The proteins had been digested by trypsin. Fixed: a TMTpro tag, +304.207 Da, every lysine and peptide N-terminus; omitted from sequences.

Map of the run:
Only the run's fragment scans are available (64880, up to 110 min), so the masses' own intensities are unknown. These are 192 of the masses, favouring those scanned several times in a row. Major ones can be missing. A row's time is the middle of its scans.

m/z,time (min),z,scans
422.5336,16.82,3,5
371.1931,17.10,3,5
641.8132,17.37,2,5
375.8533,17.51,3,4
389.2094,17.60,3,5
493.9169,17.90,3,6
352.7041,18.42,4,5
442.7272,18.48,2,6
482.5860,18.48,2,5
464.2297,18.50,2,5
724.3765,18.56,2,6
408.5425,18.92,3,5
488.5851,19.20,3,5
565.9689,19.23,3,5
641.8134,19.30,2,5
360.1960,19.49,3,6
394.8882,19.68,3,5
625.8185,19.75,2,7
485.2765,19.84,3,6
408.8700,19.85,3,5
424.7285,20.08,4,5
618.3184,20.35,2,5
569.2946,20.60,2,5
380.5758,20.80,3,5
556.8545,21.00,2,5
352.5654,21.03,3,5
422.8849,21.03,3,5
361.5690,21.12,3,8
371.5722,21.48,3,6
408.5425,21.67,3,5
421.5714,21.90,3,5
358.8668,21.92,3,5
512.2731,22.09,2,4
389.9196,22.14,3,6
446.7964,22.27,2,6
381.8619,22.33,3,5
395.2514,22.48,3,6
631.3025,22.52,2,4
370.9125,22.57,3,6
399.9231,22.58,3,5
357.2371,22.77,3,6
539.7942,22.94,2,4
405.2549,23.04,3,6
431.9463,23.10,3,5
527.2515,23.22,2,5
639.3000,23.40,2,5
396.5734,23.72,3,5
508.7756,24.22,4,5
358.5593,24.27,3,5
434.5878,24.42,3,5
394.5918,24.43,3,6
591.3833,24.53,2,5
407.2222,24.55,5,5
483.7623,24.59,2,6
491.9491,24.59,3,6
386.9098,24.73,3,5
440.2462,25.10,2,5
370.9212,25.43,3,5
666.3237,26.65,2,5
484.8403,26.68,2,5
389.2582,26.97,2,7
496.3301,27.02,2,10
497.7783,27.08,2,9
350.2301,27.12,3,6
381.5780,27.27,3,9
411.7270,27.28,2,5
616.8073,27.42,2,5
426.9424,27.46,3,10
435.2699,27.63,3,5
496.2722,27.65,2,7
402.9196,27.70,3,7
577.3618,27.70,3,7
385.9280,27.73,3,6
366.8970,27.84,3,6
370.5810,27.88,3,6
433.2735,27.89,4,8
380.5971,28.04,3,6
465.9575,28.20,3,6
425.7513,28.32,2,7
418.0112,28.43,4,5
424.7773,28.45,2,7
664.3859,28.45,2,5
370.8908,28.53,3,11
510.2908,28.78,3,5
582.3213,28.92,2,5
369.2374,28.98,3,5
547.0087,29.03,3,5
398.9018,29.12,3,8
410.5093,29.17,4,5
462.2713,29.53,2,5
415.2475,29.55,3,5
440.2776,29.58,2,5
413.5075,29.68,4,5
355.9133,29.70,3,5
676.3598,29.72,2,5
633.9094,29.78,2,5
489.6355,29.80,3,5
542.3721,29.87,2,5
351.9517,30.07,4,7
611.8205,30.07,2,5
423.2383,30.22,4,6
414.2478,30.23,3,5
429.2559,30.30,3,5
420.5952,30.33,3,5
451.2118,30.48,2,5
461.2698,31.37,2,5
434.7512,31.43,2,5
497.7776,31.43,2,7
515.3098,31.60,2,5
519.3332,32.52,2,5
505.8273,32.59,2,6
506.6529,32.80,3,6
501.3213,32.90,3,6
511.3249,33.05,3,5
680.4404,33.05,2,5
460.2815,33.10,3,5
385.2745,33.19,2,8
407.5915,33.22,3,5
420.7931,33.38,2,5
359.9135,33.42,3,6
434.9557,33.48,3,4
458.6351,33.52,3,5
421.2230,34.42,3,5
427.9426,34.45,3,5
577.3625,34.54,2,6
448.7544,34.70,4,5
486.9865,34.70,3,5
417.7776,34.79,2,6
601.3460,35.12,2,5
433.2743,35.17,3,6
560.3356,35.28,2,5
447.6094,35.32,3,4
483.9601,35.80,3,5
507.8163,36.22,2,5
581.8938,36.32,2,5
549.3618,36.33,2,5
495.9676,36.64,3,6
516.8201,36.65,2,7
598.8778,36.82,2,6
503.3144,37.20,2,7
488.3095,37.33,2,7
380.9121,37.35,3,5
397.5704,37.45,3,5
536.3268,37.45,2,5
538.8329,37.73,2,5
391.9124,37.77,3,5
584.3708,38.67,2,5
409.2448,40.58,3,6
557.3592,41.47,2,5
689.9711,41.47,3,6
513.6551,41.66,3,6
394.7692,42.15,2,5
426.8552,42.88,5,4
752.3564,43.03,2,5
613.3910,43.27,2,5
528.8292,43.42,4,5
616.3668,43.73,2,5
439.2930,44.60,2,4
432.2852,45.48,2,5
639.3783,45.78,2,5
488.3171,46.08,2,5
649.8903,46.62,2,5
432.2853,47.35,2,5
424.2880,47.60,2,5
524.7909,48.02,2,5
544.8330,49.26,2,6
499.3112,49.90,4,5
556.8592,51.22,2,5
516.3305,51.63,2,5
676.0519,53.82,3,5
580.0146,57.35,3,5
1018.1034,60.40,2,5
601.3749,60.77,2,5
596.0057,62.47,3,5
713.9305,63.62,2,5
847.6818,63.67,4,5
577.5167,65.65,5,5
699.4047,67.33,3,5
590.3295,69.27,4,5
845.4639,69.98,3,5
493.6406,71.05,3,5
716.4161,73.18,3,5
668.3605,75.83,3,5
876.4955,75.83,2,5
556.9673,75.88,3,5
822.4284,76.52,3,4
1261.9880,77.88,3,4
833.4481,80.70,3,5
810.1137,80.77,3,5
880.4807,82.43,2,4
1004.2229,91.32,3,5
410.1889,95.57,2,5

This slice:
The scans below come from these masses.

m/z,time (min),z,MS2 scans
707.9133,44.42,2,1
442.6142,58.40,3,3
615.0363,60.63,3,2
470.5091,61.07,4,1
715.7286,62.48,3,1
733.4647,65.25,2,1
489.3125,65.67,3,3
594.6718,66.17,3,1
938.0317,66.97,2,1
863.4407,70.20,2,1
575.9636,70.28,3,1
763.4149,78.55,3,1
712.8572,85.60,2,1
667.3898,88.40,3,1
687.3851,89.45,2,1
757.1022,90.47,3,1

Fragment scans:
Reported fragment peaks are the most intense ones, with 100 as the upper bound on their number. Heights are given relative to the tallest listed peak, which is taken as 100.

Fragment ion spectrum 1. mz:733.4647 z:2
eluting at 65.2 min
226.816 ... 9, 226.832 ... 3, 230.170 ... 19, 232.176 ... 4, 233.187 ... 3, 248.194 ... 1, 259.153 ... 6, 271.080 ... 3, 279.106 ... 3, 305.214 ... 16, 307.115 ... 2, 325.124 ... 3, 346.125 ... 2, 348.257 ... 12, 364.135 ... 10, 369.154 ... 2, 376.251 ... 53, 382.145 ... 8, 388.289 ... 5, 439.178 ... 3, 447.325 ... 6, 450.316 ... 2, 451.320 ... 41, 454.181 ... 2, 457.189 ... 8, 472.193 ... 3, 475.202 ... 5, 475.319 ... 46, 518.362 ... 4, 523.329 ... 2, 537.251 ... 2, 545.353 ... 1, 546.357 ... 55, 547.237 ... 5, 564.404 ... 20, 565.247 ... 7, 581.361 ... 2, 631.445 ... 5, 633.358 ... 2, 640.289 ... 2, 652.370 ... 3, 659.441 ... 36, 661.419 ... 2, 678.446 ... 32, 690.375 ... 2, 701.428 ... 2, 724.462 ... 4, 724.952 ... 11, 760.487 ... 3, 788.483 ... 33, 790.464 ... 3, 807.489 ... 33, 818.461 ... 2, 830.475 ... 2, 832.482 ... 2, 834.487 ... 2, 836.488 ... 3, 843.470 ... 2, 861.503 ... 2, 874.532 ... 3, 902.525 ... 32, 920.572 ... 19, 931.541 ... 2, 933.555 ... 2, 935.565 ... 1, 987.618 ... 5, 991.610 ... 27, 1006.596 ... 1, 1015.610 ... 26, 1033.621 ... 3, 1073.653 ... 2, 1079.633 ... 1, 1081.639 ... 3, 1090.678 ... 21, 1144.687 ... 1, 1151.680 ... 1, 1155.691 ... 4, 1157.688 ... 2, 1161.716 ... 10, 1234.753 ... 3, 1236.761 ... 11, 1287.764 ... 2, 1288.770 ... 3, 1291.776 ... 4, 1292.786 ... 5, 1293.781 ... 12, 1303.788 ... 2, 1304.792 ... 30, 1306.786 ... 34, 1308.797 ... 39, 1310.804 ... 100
Assigned peaks: y1 +K (451.320), y2 +L (564.404), y3 +N (678.446), y4 +E (807.489), y5 +I (920.572), y6 +A (991.610), y7 +V (1090.678), b1 +A (376.251), b2 +V (475.319), b3 +A (546.357), b4 +I (659.441), b5 +E (788.483), b6 +N (902.525), b7 +L (1015.610), y3-NH3 (661.419), y4-NH3 (790.464), y7-NH3 (1073.653), a1 (348.257), a2 (447.325), a3 (518.362), a4 (631.445), a5 (760.487), a6 (874.532), a7 (987.618), precursor-H2O(2+) (724.462), precursor-NH3(2+) (724.952), tag ion (305.214)
Putative peptide: AVAIENLK (confident)

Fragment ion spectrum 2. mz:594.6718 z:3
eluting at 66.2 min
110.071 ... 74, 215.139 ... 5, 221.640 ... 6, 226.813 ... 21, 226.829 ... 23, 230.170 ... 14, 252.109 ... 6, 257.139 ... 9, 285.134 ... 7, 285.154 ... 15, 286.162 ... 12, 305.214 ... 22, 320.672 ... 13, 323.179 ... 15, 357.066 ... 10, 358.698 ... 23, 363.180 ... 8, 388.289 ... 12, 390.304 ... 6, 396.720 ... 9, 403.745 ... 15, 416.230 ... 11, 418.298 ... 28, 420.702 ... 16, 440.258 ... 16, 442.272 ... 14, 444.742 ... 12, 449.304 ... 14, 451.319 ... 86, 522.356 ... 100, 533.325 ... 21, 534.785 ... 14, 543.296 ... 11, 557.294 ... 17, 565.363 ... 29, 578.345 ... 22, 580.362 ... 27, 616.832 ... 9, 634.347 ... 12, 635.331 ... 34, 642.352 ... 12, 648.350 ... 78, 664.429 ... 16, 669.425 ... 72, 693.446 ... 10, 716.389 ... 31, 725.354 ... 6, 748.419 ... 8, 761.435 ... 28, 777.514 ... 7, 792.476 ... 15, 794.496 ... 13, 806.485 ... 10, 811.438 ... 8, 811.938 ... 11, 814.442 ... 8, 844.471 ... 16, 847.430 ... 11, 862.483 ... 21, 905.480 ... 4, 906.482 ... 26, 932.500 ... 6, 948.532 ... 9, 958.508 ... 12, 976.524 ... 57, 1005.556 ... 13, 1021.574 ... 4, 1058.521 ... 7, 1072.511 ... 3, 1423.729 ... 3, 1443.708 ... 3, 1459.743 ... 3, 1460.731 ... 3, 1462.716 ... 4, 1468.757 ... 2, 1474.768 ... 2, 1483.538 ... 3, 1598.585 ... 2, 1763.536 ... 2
Assigned peaks: y1 +K (451.319), y2 +A (522.356), y3 +F (669.425), y4 +H (806.485), y4(2+) (403.745), y6 +TN (1021.574), b1 +I (418.298), b2 +N[+0.9840] (533.325), b3 +D (648.350), b4 +L (761.435), b5 +T (862.483), b6 +N (976.524), b7(2+) +H (557.294), y8-NH3(2+) (616.832), b5-H2O (844.471), b6-H2O (958.508), a1 (390.304), a6 (948.532), int(LT) (215.139), int(NH) (252.109), int(HF-CO) (257.139), int(HF) (285.134), immonium H (110.071), tag ion (305.214)
Putative peptide: IN[+0.9840]DLTNHFAK (confident)

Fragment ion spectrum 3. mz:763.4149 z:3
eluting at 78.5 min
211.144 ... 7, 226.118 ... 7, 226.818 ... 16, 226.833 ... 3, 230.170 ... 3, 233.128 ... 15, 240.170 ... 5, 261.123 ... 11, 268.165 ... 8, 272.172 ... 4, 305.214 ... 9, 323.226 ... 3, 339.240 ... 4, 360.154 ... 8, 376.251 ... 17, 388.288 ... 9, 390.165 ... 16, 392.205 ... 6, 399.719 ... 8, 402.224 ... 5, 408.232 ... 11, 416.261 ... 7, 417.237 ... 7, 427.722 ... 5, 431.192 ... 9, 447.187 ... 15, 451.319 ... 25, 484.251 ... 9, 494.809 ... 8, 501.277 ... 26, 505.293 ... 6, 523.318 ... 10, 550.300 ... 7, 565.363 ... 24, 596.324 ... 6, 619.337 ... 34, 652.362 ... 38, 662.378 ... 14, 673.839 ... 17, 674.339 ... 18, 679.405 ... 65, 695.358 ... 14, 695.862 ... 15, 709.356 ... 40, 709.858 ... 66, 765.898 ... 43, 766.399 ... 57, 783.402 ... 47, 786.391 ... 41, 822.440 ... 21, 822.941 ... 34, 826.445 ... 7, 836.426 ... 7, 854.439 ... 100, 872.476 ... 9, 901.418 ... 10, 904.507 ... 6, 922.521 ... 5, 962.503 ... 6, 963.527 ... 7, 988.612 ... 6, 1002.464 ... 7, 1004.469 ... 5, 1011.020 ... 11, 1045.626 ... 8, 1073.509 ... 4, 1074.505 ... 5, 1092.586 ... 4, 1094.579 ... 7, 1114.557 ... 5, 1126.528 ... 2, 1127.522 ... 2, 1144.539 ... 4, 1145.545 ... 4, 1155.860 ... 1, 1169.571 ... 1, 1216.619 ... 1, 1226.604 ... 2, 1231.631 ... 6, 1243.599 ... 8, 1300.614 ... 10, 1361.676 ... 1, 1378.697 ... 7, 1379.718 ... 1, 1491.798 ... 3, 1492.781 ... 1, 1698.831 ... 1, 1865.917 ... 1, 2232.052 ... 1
Assigned peaks: y1 +K (451.319), y2 +N (565.363), y3 +N (679.405), y6 +PLV (988.612), y6(2+) (494.809), y7 +G (1045.626), b1 +A (376.251), b2 +F (523.318), b3 +E (652.362), b4 +M (783.402), b5 +A (854.439), b7 +PY (1114.557), b8 +E (1243.599), b9 +G (1300.614), y3-NH3 (662.378), b5-H2O (836.426), a5 (826.445), int(GPL) (268.165), int(PYE) (390.165), int(PYEG) (447.187), tag ion (305.214)
Putative peptide: AFEMAPYEGPLVNNK (confident)

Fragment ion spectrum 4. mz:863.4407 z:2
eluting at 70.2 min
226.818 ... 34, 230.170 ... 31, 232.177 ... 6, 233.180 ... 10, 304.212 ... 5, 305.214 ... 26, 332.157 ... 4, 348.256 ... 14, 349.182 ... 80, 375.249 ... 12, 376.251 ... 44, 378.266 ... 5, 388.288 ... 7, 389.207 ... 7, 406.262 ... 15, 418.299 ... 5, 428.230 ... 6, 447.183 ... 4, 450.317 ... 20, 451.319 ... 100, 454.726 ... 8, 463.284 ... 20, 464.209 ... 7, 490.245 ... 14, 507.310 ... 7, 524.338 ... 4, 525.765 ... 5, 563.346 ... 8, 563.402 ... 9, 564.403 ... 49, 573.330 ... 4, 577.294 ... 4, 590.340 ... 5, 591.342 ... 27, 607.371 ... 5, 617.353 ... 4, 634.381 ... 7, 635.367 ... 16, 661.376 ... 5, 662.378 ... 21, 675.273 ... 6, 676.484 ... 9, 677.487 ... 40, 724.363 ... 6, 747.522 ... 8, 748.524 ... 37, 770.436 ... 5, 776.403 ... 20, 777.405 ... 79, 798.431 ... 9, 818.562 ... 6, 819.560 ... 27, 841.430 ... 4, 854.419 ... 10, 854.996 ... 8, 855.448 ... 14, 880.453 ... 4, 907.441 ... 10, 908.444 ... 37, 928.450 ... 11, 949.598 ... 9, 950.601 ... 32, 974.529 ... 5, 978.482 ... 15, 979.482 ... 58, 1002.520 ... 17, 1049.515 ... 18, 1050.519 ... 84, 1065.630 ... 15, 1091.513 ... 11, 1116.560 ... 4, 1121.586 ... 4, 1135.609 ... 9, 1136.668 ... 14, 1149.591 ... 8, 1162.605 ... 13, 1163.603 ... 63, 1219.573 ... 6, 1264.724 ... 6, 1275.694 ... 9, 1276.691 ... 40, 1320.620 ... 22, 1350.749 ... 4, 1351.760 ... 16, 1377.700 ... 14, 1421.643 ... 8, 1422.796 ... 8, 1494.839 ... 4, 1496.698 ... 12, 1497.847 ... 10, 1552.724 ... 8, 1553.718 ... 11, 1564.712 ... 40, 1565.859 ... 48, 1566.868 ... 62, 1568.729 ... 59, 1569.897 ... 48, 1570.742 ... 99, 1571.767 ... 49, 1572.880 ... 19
Assigned peaks: y3 +SSR (349.182), y4 +D (464.209), y5 +I (577.294), y6 +F (724.363), y8 +GF (928.450), y9 +Y (1091.513), y10 +Q (1219.573), y11 +T (1320.620), b1 +T (406.262), b2 +T (507.310), b3 +Q (635.367), b4 +Y (798.431), b5 +G (855.448), b6 +F (1002.520), b7 +F (1149.591), b9 +ID (1377.700), y3-NH3 (332.157), y4-NH3 (447.183), b3-H2O (617.353), a1 (378.266), a3 (607.371), a4 (770.436), a6 (974.529), tag ion (305.214)
Putative peptide: TTQYGFFIDSSR (fairly confident)
Likely interfering peptide: ASQADMAALIK (2+), giving y1 (451.319), b2 (463.284), y2 (564.403), b3 (591.342), b4 (662.378), y3 (677.487), y4 (748.524), b5 (777.405), y5 (819.560), b6 (908.444), y6 (950.601), b7 (979.482), b8 (1050.519), y7 (1065.630), y8 (1136.668), b9 (1163.603), y9 (1264.724), b10 (1276.691), y10 (1351.760)

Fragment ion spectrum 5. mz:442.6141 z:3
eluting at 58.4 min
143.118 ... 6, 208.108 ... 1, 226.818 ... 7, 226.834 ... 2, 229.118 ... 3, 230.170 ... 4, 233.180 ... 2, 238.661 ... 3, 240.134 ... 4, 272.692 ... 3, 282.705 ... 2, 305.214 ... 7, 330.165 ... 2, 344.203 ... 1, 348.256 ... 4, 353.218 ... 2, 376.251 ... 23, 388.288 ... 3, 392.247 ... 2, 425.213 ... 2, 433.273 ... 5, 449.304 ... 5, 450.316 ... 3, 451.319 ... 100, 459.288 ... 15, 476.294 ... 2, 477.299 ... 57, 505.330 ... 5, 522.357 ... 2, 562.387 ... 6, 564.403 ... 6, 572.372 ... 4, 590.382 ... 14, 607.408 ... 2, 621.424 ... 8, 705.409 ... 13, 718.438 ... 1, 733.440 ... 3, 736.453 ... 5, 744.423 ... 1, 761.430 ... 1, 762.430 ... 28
Assigned peaks: y1 +K (451.319), y2 +L (564.403), y2(2+) (282.705), y3 +G (621.424), y4 +D (736.453), b1 +A (376.251), b2 +T (477.299), b3 +I (590.382), b4 +D (705.409), b5 +G (762.430), y4-H2O (718.438), b2-H2O (459.288), b3-H2O (572.372), b5-H2O (744.423), a1 (348.256), a2 (449.304), a3 (562.387), int(ID) (229.118), int(TID) (330.165), tag ion (305.214)
Putative peptide: ATIDGLK (confident)

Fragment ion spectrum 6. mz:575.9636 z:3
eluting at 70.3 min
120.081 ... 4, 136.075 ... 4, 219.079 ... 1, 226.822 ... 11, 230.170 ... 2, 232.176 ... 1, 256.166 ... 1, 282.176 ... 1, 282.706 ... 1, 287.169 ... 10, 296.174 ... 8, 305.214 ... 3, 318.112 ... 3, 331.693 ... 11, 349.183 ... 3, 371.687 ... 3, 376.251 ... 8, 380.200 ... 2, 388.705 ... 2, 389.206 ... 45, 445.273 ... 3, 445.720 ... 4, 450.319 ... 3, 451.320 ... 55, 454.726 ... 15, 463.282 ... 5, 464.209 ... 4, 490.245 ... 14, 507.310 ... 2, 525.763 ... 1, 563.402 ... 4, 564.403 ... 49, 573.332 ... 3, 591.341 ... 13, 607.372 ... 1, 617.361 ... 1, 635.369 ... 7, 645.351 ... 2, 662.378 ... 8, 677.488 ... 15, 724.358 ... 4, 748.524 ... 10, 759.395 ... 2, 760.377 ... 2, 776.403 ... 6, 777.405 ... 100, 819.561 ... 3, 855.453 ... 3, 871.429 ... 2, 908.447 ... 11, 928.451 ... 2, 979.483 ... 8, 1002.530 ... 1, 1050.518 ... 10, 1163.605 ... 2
Same neutral mass as scan 4, in a different charge state and at about the same time. The peaks in common include scan 4's b2, b3, b5, y3, y4, y6 and y8.
Assigned peaks: y3 +SSR (349.183), y4 +D (464.209), y6 +FI (724.358), y7 +F (871.429), y8 +G (928.451), b2 +TT (507.310), b3 +Q (635.369), b5 +YG (855.453), b3-H2O (617.361), a3 (607.372), immonium F (120.081), immonium Y (136.075), tag ion (305.214)
Putative peptide: TTQYGFFIDSSR (fairly confident)
Likely interfering peptide: ASQADMAALIK (3+), giving y1 (451.320), b2 (463.282), y2 (564.403), b3 (591.341), b4 (662.378), y3 (677.488), y4 (748.524), b5 (777.405), y5 (819.561), b6 (908.447), b7 (979.483), b8 (1050.518), b9 (1163.605)

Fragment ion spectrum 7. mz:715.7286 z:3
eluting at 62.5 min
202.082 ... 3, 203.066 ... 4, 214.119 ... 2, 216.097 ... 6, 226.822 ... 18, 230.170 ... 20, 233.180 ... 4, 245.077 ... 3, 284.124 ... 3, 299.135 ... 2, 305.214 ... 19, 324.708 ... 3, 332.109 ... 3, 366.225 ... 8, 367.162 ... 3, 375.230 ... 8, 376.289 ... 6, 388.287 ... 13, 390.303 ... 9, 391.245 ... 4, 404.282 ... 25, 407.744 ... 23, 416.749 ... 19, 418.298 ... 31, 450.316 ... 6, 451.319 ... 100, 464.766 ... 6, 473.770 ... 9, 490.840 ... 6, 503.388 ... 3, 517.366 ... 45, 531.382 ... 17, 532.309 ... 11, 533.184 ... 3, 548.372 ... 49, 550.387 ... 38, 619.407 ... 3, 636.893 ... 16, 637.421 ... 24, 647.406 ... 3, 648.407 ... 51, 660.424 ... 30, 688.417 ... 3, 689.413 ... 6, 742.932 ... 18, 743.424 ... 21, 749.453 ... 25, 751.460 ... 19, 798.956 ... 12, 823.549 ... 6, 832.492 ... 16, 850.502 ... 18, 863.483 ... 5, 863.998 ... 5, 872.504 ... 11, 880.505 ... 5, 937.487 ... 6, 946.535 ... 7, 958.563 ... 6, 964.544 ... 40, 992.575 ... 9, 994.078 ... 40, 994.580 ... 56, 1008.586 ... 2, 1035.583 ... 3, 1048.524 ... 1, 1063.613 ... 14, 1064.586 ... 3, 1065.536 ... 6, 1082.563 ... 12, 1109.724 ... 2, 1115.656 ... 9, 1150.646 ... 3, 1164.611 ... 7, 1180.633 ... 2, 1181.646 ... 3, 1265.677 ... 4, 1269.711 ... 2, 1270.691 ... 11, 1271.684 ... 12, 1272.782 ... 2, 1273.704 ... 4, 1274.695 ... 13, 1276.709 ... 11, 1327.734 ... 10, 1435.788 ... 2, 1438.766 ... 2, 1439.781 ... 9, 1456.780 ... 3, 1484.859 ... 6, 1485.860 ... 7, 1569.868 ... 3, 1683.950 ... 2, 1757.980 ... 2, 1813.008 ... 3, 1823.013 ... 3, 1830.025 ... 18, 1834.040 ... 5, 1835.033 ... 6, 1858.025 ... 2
Assigned peaks: y1 +K (451.319), y2 +V (550.387), y3 +S (637.421), y4 +N (751.460), y5 +E (880.505), y7 +SD (1082.563), b1 +V (404.282), b2 +I (517.366), b3 +M (648.407), b4 +T (749.453), b5 +T (850.502), b6 +N (964.544), b7 +V (1063.613), b8 +S (1150.646), b9 +D (1265.677), y3-H2O (619.407), y5-NH3 (863.483), y7-NH3 (1065.536), y8-NH3 (1164.611), b5-H2O (832.492), b6-H2O (946.535), a1 (376.289), int(SDE) (332.109), tag ion (305.214)
Putative peptide: VIMTTNVSDENSVK (confident)

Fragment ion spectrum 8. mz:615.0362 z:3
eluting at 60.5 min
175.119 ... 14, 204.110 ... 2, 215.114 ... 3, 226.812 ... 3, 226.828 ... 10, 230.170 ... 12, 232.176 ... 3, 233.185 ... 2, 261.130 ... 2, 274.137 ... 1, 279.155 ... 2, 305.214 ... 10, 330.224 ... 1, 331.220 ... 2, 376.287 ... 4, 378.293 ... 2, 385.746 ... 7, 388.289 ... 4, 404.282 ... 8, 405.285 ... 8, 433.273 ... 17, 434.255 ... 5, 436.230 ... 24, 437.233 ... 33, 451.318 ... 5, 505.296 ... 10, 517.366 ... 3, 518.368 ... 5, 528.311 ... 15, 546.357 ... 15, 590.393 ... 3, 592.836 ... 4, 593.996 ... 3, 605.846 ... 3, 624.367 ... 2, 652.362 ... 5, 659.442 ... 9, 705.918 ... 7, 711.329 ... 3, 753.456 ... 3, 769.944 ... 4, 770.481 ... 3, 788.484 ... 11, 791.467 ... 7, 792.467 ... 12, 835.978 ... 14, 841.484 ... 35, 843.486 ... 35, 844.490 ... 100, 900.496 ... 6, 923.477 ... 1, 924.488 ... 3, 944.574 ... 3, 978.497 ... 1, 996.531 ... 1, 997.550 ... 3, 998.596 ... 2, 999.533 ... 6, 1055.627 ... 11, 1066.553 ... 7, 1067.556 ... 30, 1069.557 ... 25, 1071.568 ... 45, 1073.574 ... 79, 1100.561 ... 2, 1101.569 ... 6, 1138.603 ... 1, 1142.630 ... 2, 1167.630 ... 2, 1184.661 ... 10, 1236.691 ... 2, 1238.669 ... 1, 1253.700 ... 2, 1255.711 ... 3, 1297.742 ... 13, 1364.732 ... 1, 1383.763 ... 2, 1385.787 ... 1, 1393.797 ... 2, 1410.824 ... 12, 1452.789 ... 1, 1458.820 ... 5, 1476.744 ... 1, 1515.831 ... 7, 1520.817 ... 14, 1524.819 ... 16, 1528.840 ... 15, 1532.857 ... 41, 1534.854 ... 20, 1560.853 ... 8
Assigned peaks: y1 +R (175.119), y3 +YK (770.481), y3(2+) (385.746), y5 +VE (998.596), y6 +G (1055.627), y6(2+) (528.311), y7 +E (1184.661), y7(2+) (592.836), y8 +L (1297.742), y9 +I (1410.824), y9(2+) (705.918), b1 +Q (433.273), b2 +I (546.357), b3 +L (659.442), b4 +E (788.484), b6 +GV (944.574), b8 +EY (1236.691), y2-NH3 (590.393), y3-NH3 (753.456), y7-NH3 (1167.630), y9-NH3 (1393.797), tag ion (305.214)
Putative peptide: QILEGVEYKR (confident)

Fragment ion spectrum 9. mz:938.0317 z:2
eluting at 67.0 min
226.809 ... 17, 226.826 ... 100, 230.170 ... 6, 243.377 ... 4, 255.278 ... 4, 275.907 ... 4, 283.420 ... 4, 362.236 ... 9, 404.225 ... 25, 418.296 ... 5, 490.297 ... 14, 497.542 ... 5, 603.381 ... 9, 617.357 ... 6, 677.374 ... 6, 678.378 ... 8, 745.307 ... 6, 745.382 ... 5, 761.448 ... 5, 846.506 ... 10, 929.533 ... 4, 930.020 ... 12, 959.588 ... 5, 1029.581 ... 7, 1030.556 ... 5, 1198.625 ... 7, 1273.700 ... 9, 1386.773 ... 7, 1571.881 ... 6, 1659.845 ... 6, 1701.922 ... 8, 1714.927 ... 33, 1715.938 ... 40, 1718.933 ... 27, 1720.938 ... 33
Assigned peaks: y3 +TQR (404.225), y9 (1029.581), b1 +G (362.236), b2 +Q (490.297), b3 +I (603.381), b6 +SGV (846.506), b7 +L (959.588), precursor-NH3(2+) (929.533)
Putative peptide: GQISGVLIQGVDTQR (fairly confident)

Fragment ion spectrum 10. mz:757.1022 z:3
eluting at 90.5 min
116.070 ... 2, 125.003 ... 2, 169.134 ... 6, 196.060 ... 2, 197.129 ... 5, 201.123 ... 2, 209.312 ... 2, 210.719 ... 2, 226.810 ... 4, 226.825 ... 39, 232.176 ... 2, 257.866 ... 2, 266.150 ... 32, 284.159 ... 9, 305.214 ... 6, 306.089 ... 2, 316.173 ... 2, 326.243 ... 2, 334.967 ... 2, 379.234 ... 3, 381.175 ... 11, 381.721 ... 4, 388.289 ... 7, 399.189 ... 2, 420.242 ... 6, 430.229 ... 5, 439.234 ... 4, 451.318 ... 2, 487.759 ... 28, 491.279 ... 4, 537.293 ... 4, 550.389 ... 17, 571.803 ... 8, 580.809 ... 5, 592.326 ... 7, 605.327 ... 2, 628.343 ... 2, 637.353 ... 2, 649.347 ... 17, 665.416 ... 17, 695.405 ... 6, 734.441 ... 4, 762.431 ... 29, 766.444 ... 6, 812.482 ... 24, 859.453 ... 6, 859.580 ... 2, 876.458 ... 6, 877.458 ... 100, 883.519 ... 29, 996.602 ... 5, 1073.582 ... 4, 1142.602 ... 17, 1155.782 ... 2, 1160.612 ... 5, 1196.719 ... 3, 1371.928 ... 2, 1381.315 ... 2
Assigned peaks: y2 +KV (550.389), y3 +D (665.416), y4 +F (812.482), y5 +A (883.519), y6 +I (996.602), y8 +SL (1196.719), b1 +D (420.242), b2 +A (491.279), b3 +T (592.326), b4 +G (649.347), b5 +I (762.431), b6 +D (877.458), b8 +PV (1073.582), b9 +S (1160.612), b6-H2O (859.453), b9-H2O (1142.602), a5 (734.441), int(PV-CO) (169.134), int(PV) (197.129), int(SL) (201.123), int(PVS-H2O) (266.150), int(PVS) (284.159), int(DPVS) (399.189), int(FDK) (695.405), int(AFDK) (766.444), tag ion (305.214)
Putative peptide: DATGIDPVSLIAFDKV (confident)

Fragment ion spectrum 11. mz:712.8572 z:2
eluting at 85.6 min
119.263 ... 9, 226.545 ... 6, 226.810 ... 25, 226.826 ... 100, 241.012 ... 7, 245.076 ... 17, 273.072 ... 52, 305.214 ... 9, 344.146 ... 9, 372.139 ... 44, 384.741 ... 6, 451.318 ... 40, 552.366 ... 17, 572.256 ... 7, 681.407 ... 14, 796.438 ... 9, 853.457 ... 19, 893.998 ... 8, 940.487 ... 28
Assigned peaks: -
Putative peptide: not identified

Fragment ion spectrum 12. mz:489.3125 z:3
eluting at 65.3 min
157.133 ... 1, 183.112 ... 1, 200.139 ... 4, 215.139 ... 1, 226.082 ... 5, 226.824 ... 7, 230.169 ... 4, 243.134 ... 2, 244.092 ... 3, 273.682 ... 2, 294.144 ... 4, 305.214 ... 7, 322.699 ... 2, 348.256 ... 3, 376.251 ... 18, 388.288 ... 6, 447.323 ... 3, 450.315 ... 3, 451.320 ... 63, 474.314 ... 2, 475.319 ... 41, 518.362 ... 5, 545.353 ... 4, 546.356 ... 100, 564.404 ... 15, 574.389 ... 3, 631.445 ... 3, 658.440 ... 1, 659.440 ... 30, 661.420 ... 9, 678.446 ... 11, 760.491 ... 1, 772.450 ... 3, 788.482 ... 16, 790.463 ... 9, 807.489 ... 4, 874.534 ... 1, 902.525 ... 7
The same neutral mass as scan 1, in a different charge state and at about the same time. Shared peaks include that scan's b3, b4, b5, b6, y1, y2, y3 and y4.
Assigned peaks: y1 +K (451.320), y2 +L (564.404), y3 +N (678.446), y4 +E (807.489), b1 +A (376.251), b2 +V (475.319), b3 +A (546.356), b4 +I (659.440), b5 +E (788.482), b6 +N (902.525), y3-NH3 (661.420), y4-NH3 (790.463), a1 (348.256), a2 (447.323), a3 (518.362), a4 (631.445), a5 (760.491), a6 (874.534), int(IE-CO) (215.139), int(EN-H2O) (226.082), int(IE) (243.134), int(EN) (244.092), tag ion (305.214)
Putative peptide: AVAIENLK (confident)

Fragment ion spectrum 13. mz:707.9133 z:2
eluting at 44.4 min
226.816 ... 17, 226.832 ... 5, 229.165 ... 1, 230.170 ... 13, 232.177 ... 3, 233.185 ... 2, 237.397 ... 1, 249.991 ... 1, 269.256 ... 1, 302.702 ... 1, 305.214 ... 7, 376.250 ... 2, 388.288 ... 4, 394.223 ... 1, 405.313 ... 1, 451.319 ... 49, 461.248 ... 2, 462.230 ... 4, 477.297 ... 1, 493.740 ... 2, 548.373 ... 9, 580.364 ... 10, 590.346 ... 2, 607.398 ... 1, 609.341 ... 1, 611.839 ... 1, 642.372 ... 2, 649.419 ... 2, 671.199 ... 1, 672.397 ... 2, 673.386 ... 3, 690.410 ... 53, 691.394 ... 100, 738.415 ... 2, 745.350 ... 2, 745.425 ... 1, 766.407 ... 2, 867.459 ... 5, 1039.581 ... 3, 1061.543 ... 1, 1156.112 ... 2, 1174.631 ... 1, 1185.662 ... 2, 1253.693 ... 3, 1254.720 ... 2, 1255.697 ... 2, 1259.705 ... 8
Assigned peaks: y1 +K (451.319), y2 +P (548.373), y3 +T (649.419), y7 (1039.581), b1 +A (376.250), b2 +T (477.297), b5 +TGM (766.407), b6 +T (867.459), y6-NH3(2+) (461.248), a5 (738.415), tag ion (305.214)
Putative peptide: ATTGMTPK (confident)

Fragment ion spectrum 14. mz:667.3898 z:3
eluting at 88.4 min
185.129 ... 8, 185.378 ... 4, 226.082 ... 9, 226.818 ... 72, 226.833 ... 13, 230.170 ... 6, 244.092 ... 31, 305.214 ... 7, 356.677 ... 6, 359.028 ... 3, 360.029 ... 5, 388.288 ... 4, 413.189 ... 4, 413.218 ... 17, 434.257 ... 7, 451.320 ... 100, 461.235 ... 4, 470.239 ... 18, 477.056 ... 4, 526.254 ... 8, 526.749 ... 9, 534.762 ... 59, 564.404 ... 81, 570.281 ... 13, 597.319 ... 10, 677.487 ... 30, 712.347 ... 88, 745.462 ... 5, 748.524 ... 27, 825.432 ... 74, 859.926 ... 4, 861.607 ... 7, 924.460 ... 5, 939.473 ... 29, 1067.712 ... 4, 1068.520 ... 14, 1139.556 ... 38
Assigned peaks: y1 +K (451.320), y2 +L (564.404), y3 +L (677.487), y4 +A (748.524), y5 +I (861.607), b1 +Q[+0.9840] (434.257), b2 +Y (597.319), b3 +D (712.347), b4 +I (825.432), b5 +N (939.473), b6 +E (1068.520), b7 +A (1139.556), int(AI) (185.129), int(NE-H2O) (226.082), int(NE) (244.092), tag ion (305.214)
Putative peptide: Q[+0.9840]YDINEAIALLK (confident)

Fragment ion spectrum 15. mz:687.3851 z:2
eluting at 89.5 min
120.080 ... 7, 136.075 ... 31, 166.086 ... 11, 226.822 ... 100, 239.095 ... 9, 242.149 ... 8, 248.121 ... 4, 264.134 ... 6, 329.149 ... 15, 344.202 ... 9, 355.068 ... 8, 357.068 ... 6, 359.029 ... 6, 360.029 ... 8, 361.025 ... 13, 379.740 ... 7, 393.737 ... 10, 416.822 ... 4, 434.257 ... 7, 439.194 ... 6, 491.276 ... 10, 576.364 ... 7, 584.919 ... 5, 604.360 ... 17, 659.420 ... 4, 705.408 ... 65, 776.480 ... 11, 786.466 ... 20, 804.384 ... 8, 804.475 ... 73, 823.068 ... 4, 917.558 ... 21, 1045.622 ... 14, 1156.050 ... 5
Assigned peaks: y1 +F (166.086), y2 +Y (329.149), b1 +E (434.257), b2 +G (491.276), b3 +L (604.360), b4 +T (705.408), b5 +V (804.475), b6 +I (917.558), b7 +Q (1045.622), y3-H2O (439.194), b5-H2O (786.466), a3 (576.364), a5 (776.480), int(IQ) (242.149), immonium F (120.080), immonium Y (136.075)
Putative peptide: EGLTVIQYF (confident)

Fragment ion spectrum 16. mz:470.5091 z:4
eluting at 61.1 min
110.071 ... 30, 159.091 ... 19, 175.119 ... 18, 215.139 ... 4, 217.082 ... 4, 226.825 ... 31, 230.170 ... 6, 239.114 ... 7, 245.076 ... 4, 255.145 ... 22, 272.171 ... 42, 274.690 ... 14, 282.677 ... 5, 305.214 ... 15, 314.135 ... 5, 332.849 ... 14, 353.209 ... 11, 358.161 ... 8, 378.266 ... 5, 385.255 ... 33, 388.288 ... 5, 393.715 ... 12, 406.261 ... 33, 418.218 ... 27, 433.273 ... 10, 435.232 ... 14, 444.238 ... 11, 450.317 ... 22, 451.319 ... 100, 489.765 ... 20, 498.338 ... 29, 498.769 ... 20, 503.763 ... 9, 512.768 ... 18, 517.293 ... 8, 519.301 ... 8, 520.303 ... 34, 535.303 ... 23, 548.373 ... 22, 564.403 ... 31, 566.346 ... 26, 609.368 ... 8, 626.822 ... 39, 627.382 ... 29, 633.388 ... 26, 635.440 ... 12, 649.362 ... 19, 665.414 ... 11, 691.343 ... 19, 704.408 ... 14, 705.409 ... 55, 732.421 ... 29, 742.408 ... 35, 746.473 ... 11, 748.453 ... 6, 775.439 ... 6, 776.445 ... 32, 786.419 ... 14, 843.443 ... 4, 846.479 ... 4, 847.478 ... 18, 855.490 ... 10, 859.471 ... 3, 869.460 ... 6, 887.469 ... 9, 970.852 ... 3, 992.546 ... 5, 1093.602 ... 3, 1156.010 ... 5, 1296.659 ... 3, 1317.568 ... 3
Assigned peaks: y1 +R (175.119), y2 +P (272.171), y3 +I (385.255), y4 +I (498.338), y5 +E (627.382), y6 +D (742.408), y7 +I (855.490), y8 +H (992.546), y9 +T (1093.602), b1 +T (406.261), b3 +WG (649.362), b4 +H (786.419), b4(2+) (393.715), b5 +T (887.469), b5(2+) (444.238), b6(2+) +H (512.768), b8(2+) +ID (626.822), b8(3+) (418.218), b9(2+) +E (691.343), y2-NH3 (255.145), y5-H2O (609.368), b5-H2O (869.460), b5-H2O(2+) (435.232), b6-H2O(2+) (503.763), a1 (378.266), a5 (859.471), int(DE-CO) (217.082), int(HT) (239.114), int(DE) (245.076), int(IDE) (358.161), immonium H (110.071), immonium W (159.091), tag ion (305.214)
Putative peptide: TWGHTHIDEIIPR (confident)
Likely interfering peptide: ETLGAALK (3+), giving y1 (451.319), b2 (535.303), y2 (564.403), y3 (635.440), b4 (705.409), b5 (776.445), b6 (847.478)

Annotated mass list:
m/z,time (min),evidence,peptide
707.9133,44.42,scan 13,ATTGMTPK
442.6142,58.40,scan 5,ATIDGLK
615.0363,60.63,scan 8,QILEGVEYKR
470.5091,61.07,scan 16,TWGHTHIDEIIPR
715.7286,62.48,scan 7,VIMTTNVSDENSVK
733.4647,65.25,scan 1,AVAIENLK
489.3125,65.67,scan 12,AVAIENLK
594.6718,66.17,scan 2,IN[+0.9840]DLTNHFAK
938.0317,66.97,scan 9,GQISGVLIQGVDTQR
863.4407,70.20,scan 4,TTQYGFFIDSSR
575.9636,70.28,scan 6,TTQYGFFIDSSR
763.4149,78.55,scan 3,AFEMAPYEGPLVNNK
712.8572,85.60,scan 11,unknown
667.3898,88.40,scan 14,Q[+0.9840]YDINEAIALLK
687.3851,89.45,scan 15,EGLTVIQYF
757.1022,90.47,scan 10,DATGIDPVSLIAFDKV